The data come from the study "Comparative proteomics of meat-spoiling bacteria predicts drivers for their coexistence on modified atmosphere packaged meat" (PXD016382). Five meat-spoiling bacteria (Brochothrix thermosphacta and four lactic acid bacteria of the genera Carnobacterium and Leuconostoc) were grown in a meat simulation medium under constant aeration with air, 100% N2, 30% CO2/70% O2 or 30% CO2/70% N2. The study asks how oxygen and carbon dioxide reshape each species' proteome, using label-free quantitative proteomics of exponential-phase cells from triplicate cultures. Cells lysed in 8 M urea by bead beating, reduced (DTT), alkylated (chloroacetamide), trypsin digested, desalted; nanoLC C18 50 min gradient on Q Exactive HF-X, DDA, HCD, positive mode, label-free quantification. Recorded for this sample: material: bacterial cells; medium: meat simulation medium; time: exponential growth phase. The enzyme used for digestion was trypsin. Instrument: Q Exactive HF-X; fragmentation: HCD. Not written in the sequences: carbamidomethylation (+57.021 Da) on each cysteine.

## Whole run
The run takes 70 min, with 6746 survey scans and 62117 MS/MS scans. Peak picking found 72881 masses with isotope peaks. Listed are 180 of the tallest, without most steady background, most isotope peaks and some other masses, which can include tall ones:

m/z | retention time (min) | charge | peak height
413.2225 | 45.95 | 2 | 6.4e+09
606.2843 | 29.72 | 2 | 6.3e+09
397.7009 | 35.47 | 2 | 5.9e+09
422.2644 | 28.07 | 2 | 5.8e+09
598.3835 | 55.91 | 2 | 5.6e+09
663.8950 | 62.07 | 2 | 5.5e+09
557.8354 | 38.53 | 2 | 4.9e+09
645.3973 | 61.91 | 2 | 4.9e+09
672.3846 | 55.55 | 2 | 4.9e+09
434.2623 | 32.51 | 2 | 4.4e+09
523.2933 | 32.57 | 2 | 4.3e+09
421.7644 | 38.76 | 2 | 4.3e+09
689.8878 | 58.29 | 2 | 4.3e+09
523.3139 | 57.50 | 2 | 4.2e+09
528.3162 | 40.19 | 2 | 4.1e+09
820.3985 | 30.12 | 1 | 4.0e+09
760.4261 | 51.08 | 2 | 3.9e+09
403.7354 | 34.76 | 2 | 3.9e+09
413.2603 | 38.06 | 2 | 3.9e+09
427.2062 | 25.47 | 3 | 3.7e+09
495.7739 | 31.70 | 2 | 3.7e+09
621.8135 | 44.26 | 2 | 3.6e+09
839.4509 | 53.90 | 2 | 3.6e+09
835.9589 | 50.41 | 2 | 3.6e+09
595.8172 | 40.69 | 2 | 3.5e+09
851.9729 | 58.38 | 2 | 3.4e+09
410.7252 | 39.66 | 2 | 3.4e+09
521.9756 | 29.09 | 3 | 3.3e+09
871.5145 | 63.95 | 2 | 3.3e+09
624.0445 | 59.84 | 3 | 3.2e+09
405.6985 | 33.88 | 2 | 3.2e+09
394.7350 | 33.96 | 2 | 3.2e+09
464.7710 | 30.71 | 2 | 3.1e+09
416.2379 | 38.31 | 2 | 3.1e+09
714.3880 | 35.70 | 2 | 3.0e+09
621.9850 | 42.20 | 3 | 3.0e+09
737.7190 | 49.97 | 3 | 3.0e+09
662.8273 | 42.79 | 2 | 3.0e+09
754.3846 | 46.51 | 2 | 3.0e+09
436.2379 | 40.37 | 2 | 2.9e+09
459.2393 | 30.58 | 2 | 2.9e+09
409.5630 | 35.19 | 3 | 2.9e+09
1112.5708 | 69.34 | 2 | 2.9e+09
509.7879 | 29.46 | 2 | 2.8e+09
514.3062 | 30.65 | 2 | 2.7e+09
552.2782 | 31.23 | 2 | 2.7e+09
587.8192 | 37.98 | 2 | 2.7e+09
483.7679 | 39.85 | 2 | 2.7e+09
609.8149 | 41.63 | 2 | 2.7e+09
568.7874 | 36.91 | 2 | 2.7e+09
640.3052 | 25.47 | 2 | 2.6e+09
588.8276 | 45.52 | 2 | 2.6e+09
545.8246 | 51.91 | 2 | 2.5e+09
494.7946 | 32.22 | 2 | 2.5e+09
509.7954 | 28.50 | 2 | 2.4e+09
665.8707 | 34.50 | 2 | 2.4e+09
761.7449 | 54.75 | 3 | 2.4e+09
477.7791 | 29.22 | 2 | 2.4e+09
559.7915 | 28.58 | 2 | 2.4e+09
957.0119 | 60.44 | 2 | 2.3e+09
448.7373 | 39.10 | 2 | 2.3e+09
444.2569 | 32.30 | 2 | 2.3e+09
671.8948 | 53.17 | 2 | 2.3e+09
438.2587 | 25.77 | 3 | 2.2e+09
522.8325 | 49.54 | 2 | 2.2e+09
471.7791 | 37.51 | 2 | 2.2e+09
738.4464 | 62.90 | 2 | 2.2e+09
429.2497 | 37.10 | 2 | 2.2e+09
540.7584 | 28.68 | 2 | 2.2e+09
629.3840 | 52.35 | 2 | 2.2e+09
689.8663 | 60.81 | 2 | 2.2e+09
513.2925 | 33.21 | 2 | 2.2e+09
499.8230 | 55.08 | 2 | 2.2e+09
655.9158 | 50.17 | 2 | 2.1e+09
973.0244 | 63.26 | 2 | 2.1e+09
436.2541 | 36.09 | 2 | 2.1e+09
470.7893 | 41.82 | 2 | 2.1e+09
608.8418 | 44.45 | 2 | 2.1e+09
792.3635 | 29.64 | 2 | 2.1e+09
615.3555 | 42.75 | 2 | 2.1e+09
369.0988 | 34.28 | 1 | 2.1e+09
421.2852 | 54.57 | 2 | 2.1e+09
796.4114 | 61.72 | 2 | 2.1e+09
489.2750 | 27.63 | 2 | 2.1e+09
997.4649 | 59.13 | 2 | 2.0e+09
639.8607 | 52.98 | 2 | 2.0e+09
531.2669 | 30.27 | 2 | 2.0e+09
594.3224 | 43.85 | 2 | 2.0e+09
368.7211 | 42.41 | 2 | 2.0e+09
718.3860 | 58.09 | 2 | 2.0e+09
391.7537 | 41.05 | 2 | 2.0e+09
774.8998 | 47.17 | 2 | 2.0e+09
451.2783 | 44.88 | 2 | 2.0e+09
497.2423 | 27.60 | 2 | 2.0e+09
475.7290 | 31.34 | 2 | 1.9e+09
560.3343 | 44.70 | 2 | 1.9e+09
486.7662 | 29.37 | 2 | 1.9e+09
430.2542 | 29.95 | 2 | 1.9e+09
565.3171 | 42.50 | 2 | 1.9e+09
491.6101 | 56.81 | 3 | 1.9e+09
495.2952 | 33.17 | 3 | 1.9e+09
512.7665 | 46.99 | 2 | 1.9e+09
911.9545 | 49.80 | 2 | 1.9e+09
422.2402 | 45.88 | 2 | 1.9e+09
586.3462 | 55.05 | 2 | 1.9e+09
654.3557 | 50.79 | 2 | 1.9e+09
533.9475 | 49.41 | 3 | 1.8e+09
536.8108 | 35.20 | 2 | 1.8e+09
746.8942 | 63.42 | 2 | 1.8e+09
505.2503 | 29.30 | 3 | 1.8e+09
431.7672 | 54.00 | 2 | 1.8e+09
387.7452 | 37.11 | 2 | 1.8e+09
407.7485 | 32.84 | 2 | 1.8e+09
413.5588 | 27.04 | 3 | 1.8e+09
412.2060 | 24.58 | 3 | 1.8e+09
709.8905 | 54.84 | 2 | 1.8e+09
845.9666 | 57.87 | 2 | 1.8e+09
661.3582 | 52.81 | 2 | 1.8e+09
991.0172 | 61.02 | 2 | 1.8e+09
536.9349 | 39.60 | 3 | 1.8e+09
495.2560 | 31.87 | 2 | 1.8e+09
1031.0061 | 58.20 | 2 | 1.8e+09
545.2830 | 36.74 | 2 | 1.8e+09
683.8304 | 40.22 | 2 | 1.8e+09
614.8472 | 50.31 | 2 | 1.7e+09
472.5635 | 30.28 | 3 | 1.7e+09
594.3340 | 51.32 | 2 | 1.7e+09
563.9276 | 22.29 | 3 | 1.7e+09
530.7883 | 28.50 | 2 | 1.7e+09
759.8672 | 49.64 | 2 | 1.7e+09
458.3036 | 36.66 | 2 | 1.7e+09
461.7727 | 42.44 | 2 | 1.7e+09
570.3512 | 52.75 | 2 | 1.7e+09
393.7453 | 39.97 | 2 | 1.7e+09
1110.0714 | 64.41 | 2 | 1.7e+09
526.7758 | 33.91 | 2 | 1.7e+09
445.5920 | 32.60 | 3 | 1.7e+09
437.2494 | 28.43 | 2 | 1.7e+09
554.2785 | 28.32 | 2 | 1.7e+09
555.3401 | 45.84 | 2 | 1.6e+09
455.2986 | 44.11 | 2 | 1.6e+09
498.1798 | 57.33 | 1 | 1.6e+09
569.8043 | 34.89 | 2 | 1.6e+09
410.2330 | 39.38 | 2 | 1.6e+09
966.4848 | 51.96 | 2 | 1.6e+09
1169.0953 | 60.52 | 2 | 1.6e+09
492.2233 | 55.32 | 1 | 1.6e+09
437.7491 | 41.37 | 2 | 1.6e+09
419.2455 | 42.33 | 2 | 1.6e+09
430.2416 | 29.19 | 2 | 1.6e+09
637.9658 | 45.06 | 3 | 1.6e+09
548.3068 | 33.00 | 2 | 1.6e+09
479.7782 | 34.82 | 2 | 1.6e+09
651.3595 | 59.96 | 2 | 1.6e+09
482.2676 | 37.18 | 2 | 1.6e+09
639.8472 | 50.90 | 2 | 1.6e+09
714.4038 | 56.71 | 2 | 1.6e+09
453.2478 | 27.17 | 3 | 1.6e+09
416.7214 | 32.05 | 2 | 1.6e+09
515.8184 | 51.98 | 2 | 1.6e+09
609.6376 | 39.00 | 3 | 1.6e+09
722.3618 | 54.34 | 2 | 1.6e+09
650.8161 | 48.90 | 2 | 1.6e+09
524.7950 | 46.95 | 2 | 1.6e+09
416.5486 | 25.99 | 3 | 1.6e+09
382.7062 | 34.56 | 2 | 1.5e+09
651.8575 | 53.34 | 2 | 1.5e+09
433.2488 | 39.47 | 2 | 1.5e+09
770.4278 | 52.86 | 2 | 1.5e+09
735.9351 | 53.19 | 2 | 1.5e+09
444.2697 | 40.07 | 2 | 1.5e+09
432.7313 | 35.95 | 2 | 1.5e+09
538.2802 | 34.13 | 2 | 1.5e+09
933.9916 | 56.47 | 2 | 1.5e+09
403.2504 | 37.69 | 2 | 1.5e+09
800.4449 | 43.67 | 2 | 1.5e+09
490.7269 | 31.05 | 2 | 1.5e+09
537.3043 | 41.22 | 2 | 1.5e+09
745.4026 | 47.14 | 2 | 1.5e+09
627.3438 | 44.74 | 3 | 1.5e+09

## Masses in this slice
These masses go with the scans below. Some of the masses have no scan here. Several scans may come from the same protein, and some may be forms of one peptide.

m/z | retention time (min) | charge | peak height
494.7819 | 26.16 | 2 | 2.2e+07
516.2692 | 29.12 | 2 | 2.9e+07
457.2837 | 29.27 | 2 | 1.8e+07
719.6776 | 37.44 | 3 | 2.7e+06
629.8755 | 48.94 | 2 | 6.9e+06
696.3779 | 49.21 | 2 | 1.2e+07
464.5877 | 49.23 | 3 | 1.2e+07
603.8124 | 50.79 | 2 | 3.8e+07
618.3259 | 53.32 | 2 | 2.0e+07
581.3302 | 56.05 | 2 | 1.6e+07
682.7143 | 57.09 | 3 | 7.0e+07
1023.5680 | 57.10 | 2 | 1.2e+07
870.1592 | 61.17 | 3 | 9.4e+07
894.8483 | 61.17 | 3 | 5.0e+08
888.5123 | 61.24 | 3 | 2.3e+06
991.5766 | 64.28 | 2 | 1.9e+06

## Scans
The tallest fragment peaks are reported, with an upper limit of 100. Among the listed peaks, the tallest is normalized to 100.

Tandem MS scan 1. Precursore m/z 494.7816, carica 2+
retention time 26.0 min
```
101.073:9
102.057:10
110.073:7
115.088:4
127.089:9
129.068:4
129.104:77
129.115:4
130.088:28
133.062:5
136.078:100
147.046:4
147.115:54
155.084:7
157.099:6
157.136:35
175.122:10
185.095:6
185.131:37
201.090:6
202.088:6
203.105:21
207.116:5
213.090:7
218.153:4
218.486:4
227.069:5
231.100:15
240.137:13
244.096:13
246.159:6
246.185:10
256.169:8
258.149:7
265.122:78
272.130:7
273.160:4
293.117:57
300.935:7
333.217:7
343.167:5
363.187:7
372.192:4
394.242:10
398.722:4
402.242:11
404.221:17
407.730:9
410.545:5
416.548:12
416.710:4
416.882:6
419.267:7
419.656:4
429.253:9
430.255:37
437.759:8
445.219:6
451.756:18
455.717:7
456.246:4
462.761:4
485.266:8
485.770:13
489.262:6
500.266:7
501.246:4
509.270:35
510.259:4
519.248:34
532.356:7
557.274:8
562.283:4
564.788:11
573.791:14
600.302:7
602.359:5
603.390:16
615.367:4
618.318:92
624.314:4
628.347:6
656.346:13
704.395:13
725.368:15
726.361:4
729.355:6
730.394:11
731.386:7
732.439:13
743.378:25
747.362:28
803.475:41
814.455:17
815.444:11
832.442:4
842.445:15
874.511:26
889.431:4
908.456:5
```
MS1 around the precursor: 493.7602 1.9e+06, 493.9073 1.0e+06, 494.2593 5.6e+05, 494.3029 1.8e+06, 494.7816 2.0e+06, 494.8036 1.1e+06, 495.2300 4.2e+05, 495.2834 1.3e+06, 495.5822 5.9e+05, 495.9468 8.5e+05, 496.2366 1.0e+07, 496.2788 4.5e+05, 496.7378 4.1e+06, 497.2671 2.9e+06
Match: RDTPSVSVK (90%)
From: Ribosomal RNA small subunit methyltransferase A (rsmA, A0A2R8A3H1)
Peak identities: y1-H2O = 129.104 | a1 = 129.115 | y1-NH3 = 130.088 | y1 = 147.115 | y2 = 246.185 | y3 = 333.217 | b7-H2O++ = 363.187 | b7++ = 372.192 | y8-H2O++ = 407.730 | prec-H2O++ = 485.770 | b5 = 557.274 | a6 = 628.347 | b6 = 656.346 | b7-H2O = 725.368 | b7 = 743.378 | a8 = 814.455 | y8 = 832.442 | b8 = 842.445
Another precursor seems to contribute: IAAEAISGKK/2 at m/z 494.30, with b2 = 185.131 | b3 = 256.169 | y4 = 419.267 | y5 = 532.356 | y6 = 603.390 | y8 = 803.475 | y9 = 874.511

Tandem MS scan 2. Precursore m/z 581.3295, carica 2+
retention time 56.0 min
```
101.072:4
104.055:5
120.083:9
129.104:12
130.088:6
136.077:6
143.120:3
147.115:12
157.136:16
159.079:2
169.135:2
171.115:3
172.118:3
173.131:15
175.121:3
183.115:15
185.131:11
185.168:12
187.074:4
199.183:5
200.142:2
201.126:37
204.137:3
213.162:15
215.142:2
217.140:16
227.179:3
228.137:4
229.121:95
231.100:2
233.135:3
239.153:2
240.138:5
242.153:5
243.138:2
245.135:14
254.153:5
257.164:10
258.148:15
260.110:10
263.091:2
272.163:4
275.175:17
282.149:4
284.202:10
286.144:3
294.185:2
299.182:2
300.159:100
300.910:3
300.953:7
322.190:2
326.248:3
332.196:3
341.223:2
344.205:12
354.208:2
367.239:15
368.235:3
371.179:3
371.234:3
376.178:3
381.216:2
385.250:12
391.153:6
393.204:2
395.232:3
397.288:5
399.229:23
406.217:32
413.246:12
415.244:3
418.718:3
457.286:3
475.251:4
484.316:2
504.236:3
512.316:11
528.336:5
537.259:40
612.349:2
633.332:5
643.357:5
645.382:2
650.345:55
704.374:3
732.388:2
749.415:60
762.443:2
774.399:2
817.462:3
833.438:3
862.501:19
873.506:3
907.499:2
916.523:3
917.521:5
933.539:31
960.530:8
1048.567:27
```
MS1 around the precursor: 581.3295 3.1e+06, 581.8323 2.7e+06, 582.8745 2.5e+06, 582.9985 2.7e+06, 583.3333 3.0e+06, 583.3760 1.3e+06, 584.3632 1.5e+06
Match: IDALVIMMQK (99%)
From: Ribosomal RNA small subunit methyltransferase A (rsmA, A0A2R8A3H1)
Peak identities: Q immonium = 101.072 | M immonium = 104.055 | y1-H2O = 129.104 | y1-NH3 = 130.088 | y1 = 147.115 | int(AL-CO) = 157.136 | int(DA-CO) = 159.079 | int(AL) = 185.131 | int(LV-CO) = 185.168 | int(DA) = 187.074 | a2 = 201.126 | int(LV) = 213.162 | int(IM-CO) = 217.140 | b2 = 229.121 | int(IM) = 245.135 | y2-H2O = 257.164 | y2-NH3 = 258.148 | int(MQ) = 260.110 | int(MM) = 263.091 | a3 = 272.163 | y2 = 275.175 | b3-H2O = 282.149 | int(ALV) = 284.202 | b3 = 300.159 | int(LVI) = 326.248 | int(VIM) = 344.205 | int(IMM) = 376.178 | a4 = 385.250 | int(MMQ) = 391.153 | b4-H2O = 395.232 | int(ALVI) = 397.288 | int(DALV) = 399.229 | y3 = 406.217 | b4 = 413.246 | int(VIMM) = 475.251 | a5 = 484.316 | int(IMMQ) = 504.236 | b5 = 512.316 | y4 = 537.259 | y5 = 650.345 | y6-NH3 = 732.388 | y6 = 749.415 | y7 = 862.501 | y8 = 933.539 | y9 = 1048.567

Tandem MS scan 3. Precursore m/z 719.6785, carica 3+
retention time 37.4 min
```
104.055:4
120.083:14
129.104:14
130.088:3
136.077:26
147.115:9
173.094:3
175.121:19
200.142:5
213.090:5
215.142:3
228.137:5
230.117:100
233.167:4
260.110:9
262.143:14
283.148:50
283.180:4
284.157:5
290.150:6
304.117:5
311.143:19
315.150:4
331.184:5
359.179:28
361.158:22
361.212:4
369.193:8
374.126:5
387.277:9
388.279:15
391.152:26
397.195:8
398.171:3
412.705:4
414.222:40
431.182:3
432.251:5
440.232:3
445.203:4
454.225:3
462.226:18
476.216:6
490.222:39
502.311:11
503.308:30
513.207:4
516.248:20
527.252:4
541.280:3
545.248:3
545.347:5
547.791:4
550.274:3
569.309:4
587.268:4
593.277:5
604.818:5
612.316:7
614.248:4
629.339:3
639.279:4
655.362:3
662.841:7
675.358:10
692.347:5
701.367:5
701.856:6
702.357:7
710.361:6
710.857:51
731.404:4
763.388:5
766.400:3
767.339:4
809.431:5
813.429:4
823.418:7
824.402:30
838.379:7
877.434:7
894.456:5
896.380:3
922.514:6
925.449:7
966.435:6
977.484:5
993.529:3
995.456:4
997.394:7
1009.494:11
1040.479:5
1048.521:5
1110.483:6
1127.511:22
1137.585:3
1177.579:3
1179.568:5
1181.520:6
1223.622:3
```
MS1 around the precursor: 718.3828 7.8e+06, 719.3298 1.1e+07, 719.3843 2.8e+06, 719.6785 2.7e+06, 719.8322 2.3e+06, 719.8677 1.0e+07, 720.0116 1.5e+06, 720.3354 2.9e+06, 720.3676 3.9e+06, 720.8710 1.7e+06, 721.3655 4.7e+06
Match: VDSENHEDAIAVNGGVM[Oxidation]EVR (90%)
From: ATP synthase epsilon chain (atpC, A0AAW8R7V2)
Peak identities: M immonium = 104.055 | y1 = 175.121 | b4 = 431.182 | y4 = 550.274 | y7 = 763.388 | y8-CH4SO = 813.429 | y8 = 877.434 | b9 = 997.394 | b10 = 1110.483 | b11 = 1181.520
Another precursor seems to contribute: ETAKDYADIAVDK/2 at m/z 719.87, with y1 = 147.115 | y2 = 262.143 | y3 = 361.212 | y4 = 432.251 | y7 = 731.404 | y9 = 1009.494

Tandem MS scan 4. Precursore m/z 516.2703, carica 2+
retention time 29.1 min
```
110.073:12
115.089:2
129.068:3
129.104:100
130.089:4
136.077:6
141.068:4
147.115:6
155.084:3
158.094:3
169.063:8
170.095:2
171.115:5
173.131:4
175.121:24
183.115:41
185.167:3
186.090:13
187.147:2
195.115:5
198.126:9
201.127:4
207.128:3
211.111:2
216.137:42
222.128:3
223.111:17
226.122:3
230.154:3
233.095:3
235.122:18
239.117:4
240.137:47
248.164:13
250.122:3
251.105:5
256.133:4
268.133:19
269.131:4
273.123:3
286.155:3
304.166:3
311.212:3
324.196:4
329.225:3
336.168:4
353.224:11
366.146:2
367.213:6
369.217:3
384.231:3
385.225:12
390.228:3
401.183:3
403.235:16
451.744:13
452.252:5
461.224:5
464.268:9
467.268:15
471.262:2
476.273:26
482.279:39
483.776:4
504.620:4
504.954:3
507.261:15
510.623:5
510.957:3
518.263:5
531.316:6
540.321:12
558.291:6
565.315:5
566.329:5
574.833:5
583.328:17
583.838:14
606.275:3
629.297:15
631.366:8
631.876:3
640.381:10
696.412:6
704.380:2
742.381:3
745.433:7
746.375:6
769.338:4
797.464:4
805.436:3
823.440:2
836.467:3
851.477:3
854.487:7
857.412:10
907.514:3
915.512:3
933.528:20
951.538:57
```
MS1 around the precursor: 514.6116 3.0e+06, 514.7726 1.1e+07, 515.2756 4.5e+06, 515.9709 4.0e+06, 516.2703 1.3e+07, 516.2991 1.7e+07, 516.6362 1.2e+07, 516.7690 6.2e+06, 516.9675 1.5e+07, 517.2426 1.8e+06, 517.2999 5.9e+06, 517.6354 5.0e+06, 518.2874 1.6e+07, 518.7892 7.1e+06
Match: ERDIDLDR (90%)
From: ATP synthase epsilon chain (atpC, A0AAW8R7V2)
Peak identities: y1-NH3 = 158.094 | y1 = 175.121 | b2-NH3 = 269.131 | y2-NH3 = 273.123 | b2 = 286.155 | y3-H2O = 385.225 | b3 = 401.183 | y3 = 403.235 | y7++ = 451.744 | prec-H2O++ = 507.261 | y4 = 518.263 | b5 = 629.297 | b6 = 742.381 | y6 = 746.375 | b7 = 857.412

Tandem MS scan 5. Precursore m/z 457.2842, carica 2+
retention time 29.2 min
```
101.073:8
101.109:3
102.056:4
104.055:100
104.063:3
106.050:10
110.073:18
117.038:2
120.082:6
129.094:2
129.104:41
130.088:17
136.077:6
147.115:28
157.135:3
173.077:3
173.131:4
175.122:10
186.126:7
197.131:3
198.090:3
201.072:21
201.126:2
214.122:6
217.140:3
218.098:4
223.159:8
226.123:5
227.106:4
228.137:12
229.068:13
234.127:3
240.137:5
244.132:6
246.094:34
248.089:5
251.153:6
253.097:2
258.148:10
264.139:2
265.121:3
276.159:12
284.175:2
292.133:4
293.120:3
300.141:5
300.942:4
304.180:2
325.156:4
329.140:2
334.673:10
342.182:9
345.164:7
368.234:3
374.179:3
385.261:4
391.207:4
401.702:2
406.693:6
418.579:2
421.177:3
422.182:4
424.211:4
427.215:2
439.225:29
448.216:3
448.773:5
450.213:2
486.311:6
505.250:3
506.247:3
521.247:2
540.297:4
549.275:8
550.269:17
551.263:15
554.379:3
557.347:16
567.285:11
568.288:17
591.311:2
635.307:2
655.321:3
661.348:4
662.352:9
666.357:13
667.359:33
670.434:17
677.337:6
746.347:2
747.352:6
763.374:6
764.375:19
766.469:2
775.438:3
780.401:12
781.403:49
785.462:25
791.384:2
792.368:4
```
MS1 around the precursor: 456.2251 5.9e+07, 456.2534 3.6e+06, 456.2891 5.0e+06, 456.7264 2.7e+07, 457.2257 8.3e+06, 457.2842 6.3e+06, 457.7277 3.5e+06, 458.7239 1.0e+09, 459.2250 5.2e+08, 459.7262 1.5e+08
Match: KDIATPIR (90%)
From: Ribosomal RNA small subunit methyltransferase A (rsmA, A0A2R8A3H1)
Peak identities: a1 = 101.109 | y1 = 175.122 | b2-H2O = 226.123 | b2-NH3 = 227.106 | b2 = 244.132 | y3-NH3 = 368.234 | y3 = 385.261 | prec-NH3++ = 448.773 | y4 = 486.311 | y5 = 557.347 | y6 = 670.434 | y7 = 785.462
Another precursor seems to contribute: MNVQYEK/2 at m/z 456.22, with y1 = 147.115 | b2 = 246.094 | y2 = 276.159 | b3 = 345.164 | y3 = 439.225 | y4 = 567.285 | y5 = 666.357 | y6 = 780.401

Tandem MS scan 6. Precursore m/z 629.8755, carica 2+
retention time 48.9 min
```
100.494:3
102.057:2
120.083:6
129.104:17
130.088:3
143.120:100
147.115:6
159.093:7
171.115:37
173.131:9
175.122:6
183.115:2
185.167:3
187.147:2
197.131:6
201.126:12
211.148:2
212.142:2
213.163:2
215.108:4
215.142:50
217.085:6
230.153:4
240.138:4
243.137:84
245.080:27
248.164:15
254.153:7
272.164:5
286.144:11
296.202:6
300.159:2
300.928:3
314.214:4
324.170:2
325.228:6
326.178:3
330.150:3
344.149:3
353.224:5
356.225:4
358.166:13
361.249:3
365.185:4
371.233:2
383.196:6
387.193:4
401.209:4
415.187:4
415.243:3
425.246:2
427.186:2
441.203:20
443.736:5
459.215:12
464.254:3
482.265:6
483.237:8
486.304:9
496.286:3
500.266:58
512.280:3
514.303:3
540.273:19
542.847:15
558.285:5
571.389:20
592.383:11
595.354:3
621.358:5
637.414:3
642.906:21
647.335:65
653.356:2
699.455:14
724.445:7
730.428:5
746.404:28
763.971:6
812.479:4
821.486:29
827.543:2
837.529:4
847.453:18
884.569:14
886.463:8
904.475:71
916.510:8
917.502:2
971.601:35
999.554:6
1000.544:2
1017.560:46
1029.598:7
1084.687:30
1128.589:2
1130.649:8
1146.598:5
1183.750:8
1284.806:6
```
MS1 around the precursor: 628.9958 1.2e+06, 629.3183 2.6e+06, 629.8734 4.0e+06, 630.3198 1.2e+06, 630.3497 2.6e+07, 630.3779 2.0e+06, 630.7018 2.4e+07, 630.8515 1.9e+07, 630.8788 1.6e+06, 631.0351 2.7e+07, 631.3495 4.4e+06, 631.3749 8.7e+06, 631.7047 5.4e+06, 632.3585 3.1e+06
Match: unknown

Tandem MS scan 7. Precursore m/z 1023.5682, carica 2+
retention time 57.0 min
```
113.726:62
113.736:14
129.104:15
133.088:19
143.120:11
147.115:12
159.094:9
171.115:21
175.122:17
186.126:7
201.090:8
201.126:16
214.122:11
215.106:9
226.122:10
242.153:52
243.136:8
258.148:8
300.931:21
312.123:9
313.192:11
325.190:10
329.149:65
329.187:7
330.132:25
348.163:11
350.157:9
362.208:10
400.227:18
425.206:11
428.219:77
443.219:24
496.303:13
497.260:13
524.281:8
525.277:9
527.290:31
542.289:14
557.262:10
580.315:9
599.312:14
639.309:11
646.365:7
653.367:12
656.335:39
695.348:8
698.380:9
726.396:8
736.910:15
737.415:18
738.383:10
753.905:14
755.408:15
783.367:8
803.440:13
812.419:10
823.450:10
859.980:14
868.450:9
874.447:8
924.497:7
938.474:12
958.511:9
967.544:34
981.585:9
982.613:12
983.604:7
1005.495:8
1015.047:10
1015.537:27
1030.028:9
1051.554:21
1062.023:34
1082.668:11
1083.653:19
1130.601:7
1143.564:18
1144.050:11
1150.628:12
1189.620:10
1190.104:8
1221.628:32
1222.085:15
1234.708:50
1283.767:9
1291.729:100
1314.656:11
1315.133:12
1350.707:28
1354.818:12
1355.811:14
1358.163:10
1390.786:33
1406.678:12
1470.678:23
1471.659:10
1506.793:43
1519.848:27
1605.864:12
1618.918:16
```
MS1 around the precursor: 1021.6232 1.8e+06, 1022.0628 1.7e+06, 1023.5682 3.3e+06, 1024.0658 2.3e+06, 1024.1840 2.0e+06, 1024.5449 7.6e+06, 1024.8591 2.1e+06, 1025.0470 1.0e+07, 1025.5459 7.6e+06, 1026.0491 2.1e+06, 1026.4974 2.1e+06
Match: DVNVVEVGPGIGALTEHLAR (99%)
From: Ribosomal RNA small subunit methyltransferase A (rsmA, A0A2R8A3H1)
Peak identities: y1 = 175.122 | b2 = 215.106 | int(IGA) = 242.153 | b3-NH3 = 312.123 | int(VNV) = 313.192 | int(GPGI) = 325.190 | b3 = 329.149 | a4 = 400.227 | b4 = 428.219 | y4 = 496.303 | b5 = 527.290 | b6-NH3 = 639.309 | y13++ = 646.365 | b6 = 656.335 | y6 = 726.396 | b7-NH3 = 738.383 | b7 = 755.408 | b8 = 812.419 | y9 = 967.544 | prec-NH3++ = 1015.047 | b13-H2O = 1189.620 | y12 = 1234.708 | y13 = 1291.729 | y14 = 1390.786 | y15 = 1519.848 | y16 = 1618.918
Another precursor seems to contribute: EAELVGVEAVIDKDFASQK/2 at m/z 1024.55, with y1 = 147.115 | b2 = 201.090 | b3 = 330.132 | y3 = 362.208 | b4 = 443.219 | b5 = 542.289 | y5 = 580.315 | b6 = 599.312 | y6 = 695.348 | b7 = 698.380 | y8 = 938.474 | y9 = 1051.554 | y10 = 1150.628 | y12 = 1350.707 | y14 = 1506.793 | y15 = 1605.864

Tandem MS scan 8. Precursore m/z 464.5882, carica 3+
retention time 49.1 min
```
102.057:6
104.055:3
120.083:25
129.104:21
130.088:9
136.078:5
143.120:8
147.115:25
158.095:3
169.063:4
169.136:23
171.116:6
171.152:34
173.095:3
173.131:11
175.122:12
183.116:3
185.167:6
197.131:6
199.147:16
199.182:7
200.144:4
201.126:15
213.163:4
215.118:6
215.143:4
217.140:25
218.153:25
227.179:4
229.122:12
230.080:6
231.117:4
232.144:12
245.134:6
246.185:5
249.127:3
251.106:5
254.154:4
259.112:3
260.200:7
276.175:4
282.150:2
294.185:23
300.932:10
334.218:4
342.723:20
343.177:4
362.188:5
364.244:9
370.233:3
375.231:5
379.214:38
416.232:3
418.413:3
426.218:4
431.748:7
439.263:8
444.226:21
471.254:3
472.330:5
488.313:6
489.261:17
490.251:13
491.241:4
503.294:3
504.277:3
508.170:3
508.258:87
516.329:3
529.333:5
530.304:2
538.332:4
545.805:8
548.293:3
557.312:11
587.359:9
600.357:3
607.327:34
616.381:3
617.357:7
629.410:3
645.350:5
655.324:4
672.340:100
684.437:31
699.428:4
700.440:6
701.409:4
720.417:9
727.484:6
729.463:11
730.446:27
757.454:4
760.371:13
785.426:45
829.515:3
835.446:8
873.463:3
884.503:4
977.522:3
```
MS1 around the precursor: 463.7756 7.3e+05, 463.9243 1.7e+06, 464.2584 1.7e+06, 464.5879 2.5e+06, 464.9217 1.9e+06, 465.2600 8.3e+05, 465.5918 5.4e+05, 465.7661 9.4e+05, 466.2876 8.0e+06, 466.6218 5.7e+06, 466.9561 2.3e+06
Match: RGETLDLVEFGR (99%)
From: Ribosomal RNA small subunit methyltransferase A (rsmA, A0A2R8A3H1)
Peak identities: E immonium = 102.057 | F immonium = 120.083 | y1-NH3 = 158.095 | y1 = 175.122 | y2-NH3 = 215.118 | y2 = 232.144 | b3 = 343.177 | y3-NH3 = 362.188 | y3 = 379.214 | a4 = 416.232 | b4-H2O = 426.218 | b4 = 444.226 | y4-H2O = 490.251 | y4 = 508.258 | b5 = 557.312 | y5 = 607.327 | b6 = 672.340 | y6 = 720.417 | b7 = 785.426 | y7 = 835.446 | b8 = 884.503

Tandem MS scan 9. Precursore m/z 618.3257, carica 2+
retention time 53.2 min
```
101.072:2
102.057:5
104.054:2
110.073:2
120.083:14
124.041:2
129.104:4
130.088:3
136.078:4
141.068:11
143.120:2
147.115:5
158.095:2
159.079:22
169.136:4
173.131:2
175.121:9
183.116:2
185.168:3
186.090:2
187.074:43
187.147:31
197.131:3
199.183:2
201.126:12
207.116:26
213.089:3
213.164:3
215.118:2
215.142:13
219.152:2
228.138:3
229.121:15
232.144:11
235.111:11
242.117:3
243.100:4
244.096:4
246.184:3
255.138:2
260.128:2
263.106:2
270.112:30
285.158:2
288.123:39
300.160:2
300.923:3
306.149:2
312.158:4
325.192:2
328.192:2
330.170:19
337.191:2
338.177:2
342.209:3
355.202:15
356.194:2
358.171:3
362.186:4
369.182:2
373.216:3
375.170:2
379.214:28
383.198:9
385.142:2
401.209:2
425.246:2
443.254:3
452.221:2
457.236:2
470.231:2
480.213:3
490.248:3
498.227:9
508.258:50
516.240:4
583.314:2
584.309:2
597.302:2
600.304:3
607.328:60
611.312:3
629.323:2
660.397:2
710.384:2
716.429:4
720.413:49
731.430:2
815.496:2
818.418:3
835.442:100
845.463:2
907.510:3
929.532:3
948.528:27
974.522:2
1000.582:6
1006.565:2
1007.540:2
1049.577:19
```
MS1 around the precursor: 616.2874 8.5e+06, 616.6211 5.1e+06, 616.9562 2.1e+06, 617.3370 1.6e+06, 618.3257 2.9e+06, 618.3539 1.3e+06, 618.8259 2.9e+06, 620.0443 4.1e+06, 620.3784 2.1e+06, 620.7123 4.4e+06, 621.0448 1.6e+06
Compared with scan 8, the neutral mass is about 156.11 Da lighter. The peaks in common include that scan's y1, y2, y3, y4, y5, y6 and y7. Moved by the same mass: scan 8's b3 to 187.074 (b2 here), b4 to 288.123 (b3 here), b5 to 401.209 (b4 here), b6 to 516.240 (b5 here), b7 to 629.323 (b6 here).
Match: GETLDLVEFGR (99%)
From: Ribosomal RNA small subunit methyltransferase A (rsmA, A0A2R8A3H1)
Peak identities: E immonium = 102.057 | F immonium = 120.083 | y1-NH3 = 158.095 | a2 = 159.079 | y1 = 175.121 | int(LV-CO) = 185.168 | b2 = 187.074 | int(TL-CO) = 187.147 | int(TL-H2O) = 197.131 | int(LD-CO) = 201.126 | int(LV) = 213.164 | y2-NH3 = 215.118 | int(TL) = 215.142 | int(LD) = 229.121 | y2 = 232.144 | a3 = 260.128 | b3-H2O = 270.112 | b3 = 288.123 | int(TLD-H2O) = 312.158 | int(DLV) = 328.192 | int(TLD) = 330.170 | int(LDL) = 342.209 | y3-NH3 = 362.186 | a4 = 373.216 | y3 = 379.214 | b4-H2O = 383.198 | b4 = 401.209 | int(TLDL) = 443.254 | int(DLVE) = 457.236 | y4-H2O = 490.248 | b5-H2O = 498.227 | y4 = 508.258 | b5 = 516.240 | y5 = 607.328 | b6-H2O = 611.312 | b6 = 629.323 | b7-H2O = 710.384 | y6 = 720.413 | y7-NH3 = 818.418 | y7 = 835.442 | y8 = 948.528 | y9 = 1049.577

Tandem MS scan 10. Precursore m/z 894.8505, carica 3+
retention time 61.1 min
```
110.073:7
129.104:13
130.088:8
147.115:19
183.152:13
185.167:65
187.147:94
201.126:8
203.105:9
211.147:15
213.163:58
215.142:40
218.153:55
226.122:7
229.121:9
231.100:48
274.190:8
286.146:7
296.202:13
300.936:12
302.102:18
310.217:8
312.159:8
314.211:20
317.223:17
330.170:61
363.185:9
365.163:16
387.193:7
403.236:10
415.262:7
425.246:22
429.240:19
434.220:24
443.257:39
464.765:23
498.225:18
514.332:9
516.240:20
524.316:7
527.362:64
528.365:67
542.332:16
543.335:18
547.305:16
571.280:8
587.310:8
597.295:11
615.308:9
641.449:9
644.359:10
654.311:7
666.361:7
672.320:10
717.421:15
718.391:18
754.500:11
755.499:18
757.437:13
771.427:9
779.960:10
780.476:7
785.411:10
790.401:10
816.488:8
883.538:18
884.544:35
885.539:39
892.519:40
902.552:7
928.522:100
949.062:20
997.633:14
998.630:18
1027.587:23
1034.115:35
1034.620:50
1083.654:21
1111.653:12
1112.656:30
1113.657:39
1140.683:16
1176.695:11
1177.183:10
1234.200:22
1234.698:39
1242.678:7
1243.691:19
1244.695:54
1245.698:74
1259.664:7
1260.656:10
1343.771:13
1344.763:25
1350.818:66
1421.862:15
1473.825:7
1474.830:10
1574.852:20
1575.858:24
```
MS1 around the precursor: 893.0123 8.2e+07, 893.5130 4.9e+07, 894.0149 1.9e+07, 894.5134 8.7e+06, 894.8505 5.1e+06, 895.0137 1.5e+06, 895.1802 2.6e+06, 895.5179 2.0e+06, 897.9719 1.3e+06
Match: TLDGEVGILPQHAPIIVPLSIDEVR via the M+1 peak (99%)
From: ATP synthase epsilon chain (atpC, A0AAW8R7V2)
Peak identities: H immonium = 110.073 | a2 = 187.147 | b2 = 215.142 | y2 = 274.190 | int(LDG) = 286.146 | int(LSI-H2O) = 296.202 | int(DGE) = 302.102 | int(IVP) = 310.217 | b3-H2O = 312.159 | int(LSI) = 314.211 | b3 = 330.170 | int(PQH) = 363.185 | b4 = 387.193 | y3 = 403.236 | int(LSID) = 429.240 | int(PQHA) = 434.220 | y8++ = 464.765 | b5-H2O = 498.225 | b5 = 516.240 | a6 = 587.310 | b6-H2O = 597.295 | b6 = 615.308 | int(PQHAPI) = 644.359 | b7-H2O = 654.311 | b13++ = 666.361 | y6 = 718.391 | b15++ = 771.427 | y14++ = 779.960 | b8 = 785.411 | y16++ = 892.519 | y8 = 928.522 | y17++ = 949.062 | y9 = 1027.587 | y19++ = 1034.115 | y19++ isotope = 1034.620 | y20++ = 1083.654 | y10 = 1140.683 | y22++ = 1176.695 | y23++ = 1234.200 | y23++ isotope = 1234.698 | b12-H2O = 1242.678 | b12-H2O isotope = 1243.691 | b24-NH3++ = 1245.698 | y12 = 1350.818 | y13 = 1421.862

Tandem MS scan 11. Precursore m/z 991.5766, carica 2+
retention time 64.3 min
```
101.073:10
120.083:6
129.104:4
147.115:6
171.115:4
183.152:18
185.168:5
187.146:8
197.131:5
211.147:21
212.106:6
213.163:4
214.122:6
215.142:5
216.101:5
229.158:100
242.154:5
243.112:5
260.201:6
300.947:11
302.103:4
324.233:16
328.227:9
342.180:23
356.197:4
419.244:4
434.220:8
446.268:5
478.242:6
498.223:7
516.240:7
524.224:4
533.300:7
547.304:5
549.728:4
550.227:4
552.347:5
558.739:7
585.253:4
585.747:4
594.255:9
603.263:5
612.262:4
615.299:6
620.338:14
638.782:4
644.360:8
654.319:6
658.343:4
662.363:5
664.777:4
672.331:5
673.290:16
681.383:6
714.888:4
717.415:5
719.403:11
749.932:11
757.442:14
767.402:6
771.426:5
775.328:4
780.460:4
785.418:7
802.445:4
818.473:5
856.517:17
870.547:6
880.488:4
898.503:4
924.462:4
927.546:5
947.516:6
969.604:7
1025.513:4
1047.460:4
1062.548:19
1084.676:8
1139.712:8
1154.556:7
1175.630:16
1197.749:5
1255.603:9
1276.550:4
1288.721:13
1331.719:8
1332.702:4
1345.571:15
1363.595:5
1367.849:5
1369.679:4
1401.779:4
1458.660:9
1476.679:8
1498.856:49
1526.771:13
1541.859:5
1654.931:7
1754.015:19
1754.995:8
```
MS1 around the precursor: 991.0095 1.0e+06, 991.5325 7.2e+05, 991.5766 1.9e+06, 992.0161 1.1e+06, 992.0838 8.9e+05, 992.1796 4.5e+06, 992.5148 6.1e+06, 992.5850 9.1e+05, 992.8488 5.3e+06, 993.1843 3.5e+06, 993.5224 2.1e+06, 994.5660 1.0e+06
Match: TLDGEVGILPQHAPIIVPL (90%)
From: ATP synthase epsilon chain (atpC, A0AAW8R7V2)
Peak identities: Q immonium = 101.073 | a2 = 187.146 | b2-H2O = 197.131 | y2-H2O = 211.147 | b2 = 215.142 | y2 = 229.158 | int(DGE) = 302.103 | int(ILP) = 324.233 | y3 = 328.227 | int(HAPI) = 419.244 | int(PQHA) = 434.220 | b5-H2O = 498.223 | b5 = 516.240 | b6 = 615.299 | int(PQHAPI) = 644.360 | b7-H2O = 654.319 | b7 = 672.331 | b14++ = 714.888 | b8-H2O = 767.402 | b15++ = 771.426 | b8 = 785.418 | y16-NH3++ = 818.473 | b9-H2O = 880.488 | b9 = 898.503 | y10 = 1084.676 | y11 = 1197.749 | b13 = 1331.719 | y13 = 1367.849 | b15 = 1541.859 | b16 = 1654.931 | b17 = 1754.015

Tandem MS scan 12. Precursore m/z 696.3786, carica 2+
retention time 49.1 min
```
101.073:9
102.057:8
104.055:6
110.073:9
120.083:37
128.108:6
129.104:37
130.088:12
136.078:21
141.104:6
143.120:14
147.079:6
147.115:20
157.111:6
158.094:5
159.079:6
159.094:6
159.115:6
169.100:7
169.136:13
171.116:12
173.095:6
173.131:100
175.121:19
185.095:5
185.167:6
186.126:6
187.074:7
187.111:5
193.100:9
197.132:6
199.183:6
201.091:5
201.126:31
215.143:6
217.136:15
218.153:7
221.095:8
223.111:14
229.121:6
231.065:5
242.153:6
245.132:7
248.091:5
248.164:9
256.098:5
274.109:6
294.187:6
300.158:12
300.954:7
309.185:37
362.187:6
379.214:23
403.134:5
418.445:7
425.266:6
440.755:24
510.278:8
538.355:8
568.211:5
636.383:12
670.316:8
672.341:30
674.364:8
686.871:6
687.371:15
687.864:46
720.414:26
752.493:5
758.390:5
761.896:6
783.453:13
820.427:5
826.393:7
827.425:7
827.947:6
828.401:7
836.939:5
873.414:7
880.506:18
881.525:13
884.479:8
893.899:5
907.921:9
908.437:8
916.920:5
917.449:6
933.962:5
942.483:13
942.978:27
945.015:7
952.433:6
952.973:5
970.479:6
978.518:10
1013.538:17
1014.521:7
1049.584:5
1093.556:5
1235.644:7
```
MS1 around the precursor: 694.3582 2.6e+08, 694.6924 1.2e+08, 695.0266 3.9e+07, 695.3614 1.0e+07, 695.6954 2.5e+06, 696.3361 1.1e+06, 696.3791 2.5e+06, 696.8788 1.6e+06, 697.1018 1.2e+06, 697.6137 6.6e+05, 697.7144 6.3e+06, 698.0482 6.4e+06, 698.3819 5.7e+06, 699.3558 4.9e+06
Same neutral mass as scan 8, at another charge and at about the same time. Shared peaks include scan 8's b6, y1, y3 and y6.
Match: RGETLDLVEFGR (90%)
From: Ribosomal RNA small subunit methyltransferase A (rsmA, A0A2R8A3H1)
Peak identities: E immonium = 102.057 | F immonium = 120.083 | y1-H2O = 157.111 | y1-NH3 = 158.094 | y1 = 175.121 | y3-NH3 = 362.187 | y3 = 379.214 | b6 = 672.341 | prec-H2O++ = 687.371 | prec-NH3++ = 687.864 | y6 = 720.414 | b9 = 1013.538 | y9 = 1049.584 | y11 = 1235.644

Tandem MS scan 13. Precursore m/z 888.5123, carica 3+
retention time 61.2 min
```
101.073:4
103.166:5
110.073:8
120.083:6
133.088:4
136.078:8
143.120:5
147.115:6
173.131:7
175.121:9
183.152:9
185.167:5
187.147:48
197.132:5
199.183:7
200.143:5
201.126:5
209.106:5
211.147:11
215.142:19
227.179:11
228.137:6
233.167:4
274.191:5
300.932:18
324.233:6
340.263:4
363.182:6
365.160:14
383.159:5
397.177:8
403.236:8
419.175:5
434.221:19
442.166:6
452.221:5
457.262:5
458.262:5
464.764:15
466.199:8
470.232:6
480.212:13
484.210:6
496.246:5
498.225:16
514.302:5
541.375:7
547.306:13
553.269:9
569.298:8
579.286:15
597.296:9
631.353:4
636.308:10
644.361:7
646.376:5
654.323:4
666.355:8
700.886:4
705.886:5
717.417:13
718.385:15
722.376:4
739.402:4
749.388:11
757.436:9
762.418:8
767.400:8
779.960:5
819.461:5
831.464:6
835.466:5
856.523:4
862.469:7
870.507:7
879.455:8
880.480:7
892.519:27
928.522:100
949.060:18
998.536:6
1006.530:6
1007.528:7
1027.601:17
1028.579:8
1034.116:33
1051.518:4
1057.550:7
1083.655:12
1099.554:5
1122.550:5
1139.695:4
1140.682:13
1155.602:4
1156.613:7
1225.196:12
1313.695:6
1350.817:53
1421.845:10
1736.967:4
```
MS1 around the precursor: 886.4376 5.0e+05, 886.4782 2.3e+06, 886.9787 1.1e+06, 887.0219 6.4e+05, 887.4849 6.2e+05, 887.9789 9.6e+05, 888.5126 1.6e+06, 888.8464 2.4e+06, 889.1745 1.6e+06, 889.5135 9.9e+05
Match: TLD[Dehydrated]GEVGILPQHAPIIVPLSIDEVR (60%); alternatively TLDGE[Dehydrated]VGILPQHAPIIVPLSIDEVR (30%)
The site of the modification is ambiguous.
From: ATP synthase epsilon chain (atpC, A0AAW8R7V2)
Peak identities (best match): Q immonium = 101.073 | H immonium = 110.073 | int(LS-CO) = 173.131 | y1 = 175.121 | int(LP-CO) = 183.152 | a2 = 187.147 | b2-H2O = 197.132 | int(IL-CO) = 199.183 | int(LS) = 201.126 | int(HA) = 209.106 | int(LP) = 211.147 | b2 = 215.142 | int(IL) = 227.179 | y2 = 274.191 | int(ILP) = 324.233 | int(PQH) = 363.182 | int(D[Dehydrated]GEV) = 383.159 | int(LD[Dehydrated]GE) = 397.177 | y3 = 403.236 | int(PQHA) = 434.221 | y8++ = 464.764 | a5 = 470.232 | b5-H2O = 480.212 | b5 = 498.225 | y9++ = 514.302 | a6 = 569.298 | b6-H2O = 579.286 | b6 = 597.296 | y5 = 631.353 | b7-H2O = 636.308 | int(PQHAPI) = 644.361 | b7 = 654.323 | b14++ = 705.886 | y6 = 718.385 | b8-H2O = 749.388 | b15++ = 762.418 | b8 = 767.400 | y14++ = 779.960 | y7 = 831.464 | y15-NH3++ = 835.466 | b9-H2O = 862.469 | b9 = 880.480 | y16++ = 892.519 | y8 = 928.522 | y17++ = 949.060 | y9 = 1027.601 | y19++ = 1034.116 | y20++ = 1083.655 | y10 = 1140.682 | y23++ = 1225.196 | b13 = 1313.695 | y12 = 1350.817 | y13 = 1421.845

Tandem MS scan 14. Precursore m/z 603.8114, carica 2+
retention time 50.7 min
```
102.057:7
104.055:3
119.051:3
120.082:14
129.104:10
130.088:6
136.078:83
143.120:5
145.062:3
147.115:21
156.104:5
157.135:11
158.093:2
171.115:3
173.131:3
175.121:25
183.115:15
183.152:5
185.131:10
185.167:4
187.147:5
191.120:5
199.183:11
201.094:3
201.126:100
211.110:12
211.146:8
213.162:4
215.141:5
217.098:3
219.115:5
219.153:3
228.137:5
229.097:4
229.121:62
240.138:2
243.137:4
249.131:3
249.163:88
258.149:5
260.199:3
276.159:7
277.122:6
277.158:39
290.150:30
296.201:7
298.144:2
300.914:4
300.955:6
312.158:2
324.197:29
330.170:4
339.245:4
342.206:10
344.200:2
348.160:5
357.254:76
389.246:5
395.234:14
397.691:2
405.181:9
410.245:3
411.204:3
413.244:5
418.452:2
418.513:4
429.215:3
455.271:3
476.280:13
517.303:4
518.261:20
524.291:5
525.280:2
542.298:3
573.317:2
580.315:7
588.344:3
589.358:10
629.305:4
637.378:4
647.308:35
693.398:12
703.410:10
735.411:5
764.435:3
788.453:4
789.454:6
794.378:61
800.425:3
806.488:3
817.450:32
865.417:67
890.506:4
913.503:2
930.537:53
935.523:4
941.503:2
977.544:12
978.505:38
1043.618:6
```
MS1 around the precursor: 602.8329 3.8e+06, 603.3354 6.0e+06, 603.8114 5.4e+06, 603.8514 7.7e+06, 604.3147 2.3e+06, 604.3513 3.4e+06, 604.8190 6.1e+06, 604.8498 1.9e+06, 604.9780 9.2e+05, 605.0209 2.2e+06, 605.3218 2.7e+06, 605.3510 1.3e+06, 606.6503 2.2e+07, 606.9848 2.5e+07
Match: EVIAFEIDDR (99%)
From: Ribosomal RNA small subunit methyltransferase A (rsmA, A0A2R8A3H1)
Peak identities: a1 = 102.057 | F immonium = 120.082 | int(IA-CO) = 157.135 | y1-NH3 = 158.093 | y1 = 175.121 | int(IA) = 185.131 | int(VI-CO) = 185.167 | int(AF-CO) = 191.120 | a2 = 201.126 | b2-H2O = 211.110 | int(VI) = 213.162 | int(EI-CO) = 215.141 | int(AF) = 219.115 | b2 = 229.121 | int(EI) = 243.137 | int(FE) = 277.122 | y2 = 290.150 | b3-H2O = 324.197 | b3 = 342.206 | int(AFE) = 348.160 | b4-H2O = 395.234 | y6++ = 397.691 | y3 = 405.181 | b4 = 413.244 | y4 = 518.261 | b5-H2O = 542.298 | y5-H2O = 629.305 | y5 = 647.308 | y6 = 794.378 | y7 = 865.417 | y8 = 978.505

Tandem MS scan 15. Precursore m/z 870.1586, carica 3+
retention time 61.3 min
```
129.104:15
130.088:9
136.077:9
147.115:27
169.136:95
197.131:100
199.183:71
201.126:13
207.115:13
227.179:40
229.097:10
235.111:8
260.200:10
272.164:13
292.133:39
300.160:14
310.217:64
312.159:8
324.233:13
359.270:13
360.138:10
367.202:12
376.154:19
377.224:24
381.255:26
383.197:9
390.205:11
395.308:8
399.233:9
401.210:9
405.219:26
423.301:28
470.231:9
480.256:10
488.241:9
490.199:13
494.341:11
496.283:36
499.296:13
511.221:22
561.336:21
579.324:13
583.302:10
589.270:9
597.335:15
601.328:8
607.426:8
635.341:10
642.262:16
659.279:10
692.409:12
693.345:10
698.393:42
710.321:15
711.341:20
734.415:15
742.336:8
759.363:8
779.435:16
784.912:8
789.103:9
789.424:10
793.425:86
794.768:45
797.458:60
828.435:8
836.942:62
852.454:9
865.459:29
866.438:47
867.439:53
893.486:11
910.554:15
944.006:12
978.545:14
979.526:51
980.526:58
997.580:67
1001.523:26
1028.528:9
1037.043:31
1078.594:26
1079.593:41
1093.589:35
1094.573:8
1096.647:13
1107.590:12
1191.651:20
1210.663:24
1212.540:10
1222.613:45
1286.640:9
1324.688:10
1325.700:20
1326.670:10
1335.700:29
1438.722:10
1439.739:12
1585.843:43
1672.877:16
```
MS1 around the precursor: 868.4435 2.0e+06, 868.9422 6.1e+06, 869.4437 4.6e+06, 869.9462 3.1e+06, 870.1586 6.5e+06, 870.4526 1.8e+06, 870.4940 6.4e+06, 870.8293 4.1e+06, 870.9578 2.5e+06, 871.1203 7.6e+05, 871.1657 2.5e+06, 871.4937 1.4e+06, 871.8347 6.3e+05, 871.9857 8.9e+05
Match: LLPVLADTLSPYDNVSIVHSDVLK (99%)
From: Ribosomal RNA small subunit methyltransferase A (rsmA, A0A2R8A3H1)
Peak identities: y1-H2O = 129.104 | y1-NH3 = 130.088 | Y immonium = 136.077 | y1 = 147.115 | int(PV-CO) = 169.136 | int(PV) = 197.131 | a2 = 199.183 | int(LS) = 201.126 | b2 = 227.179 | y2 = 260.200 | y5-H2O++ = 272.164 | int(LAD) = 300.160 | int(LPV) = 310.217 | b3 = 324.233 | y3 = 359.270 | int(PYD) = 376.154 | int(PVLA) = 381.255 | a4 = 395.308 | y7++ = 399.233 | int(LADT) = 401.210 | b4 = 423.301 | int(PYDN) = 490.199 | int(PVLAD) = 496.283 | y9++ = 499.296 | y5 = 561.336 | int(PYDNV) = 589.270 | y11-NH3++ = 597.335 | b6 = 607.426 | y6 = 698.393 | y14-NH3++ = 784.912 | y14++ = 793.425 | y22+++ = 794.768 | y7 = 797.458 | y15-NH3++ = 828.435 | y15++ = 836.942 | y16++ = 893.486 | y8 = 910.554 | y17++ = 944.006 | y9 = 997.580 | y18++ = 1001.523 | y19-NH3++ = 1028.528 | y19++ = 1037.043 | y20++ = 1093.589 | y10 = 1096.647 | y22++ = 1191.651 | y14 = 1585.843 | y15 = 1672.877
Another precursor seems to contribute: AYGLIDEIMVNSSSLK/2 at m/z 870.46, with b2 = 235.111 | b3 = 292.133 | b4 = 405.219 | y6 = 635.341 | y7 = 734.415 | y8 = 865.459 | y9 = 978.545 | y10 = 1107.590 | y11 = 1222.613 | y12 = 1335.700

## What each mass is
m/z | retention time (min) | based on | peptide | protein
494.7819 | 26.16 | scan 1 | RDTPSVSVK | rsmA
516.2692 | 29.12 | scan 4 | ERDIDLDR | atpC
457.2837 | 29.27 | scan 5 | KDIATPIR | rsmA
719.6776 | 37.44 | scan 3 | VDSENHEDAIAVNGGVM[Oxidation]EVR | atpC
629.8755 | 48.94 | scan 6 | no label | -
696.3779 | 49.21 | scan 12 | RGETLDLVEFGR | rsmA
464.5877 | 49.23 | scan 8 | RGETLDLVEFGR | rsmA
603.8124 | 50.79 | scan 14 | EVIAFEIDDR | rsmA
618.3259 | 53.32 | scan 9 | GETLDLVEFGR | rsmA
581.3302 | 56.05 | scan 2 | IDALVIMMQK | rsmA
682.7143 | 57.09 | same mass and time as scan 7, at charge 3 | DVNVVEVGPGIGALTEHLAR | rsmA
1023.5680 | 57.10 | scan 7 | DVNVVEVGPGIGALTEHLAR | rsmA
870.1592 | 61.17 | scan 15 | LLPVLADTLSPYDNVSIVHSDVLK | rsmA
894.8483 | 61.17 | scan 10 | TLDGEVGILPQHAPIIVPLSIDEVR via the M+1 peak | atpC
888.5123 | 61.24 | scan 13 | TLD[Dehydrated]GEVGILPQHAPIIVPLSIDEVR (site uncertain) | atpC
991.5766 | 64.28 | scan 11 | TLDGEVGILPQHAPIIVPL | atpC

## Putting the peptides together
- Scans 1, 2, 5, 7, 8, 9, 12, 14 and 15: 8 peptides of Ribosomal RNA small subunit methyltransferase A (rsmA, A0A2R8A3H1). These scans cover residues 6-13, 52-71, 75-108, 150-159, 214-222 and 274-285 of its 296 residues.
- Scans 3, 4, 10, 11 and 13: 4 peptides of ATP synthase epsilon chain (atpC, A0AAW8R7V2). These scans cover residues 27-51, 55-74 and 88-95 of its 140 residues.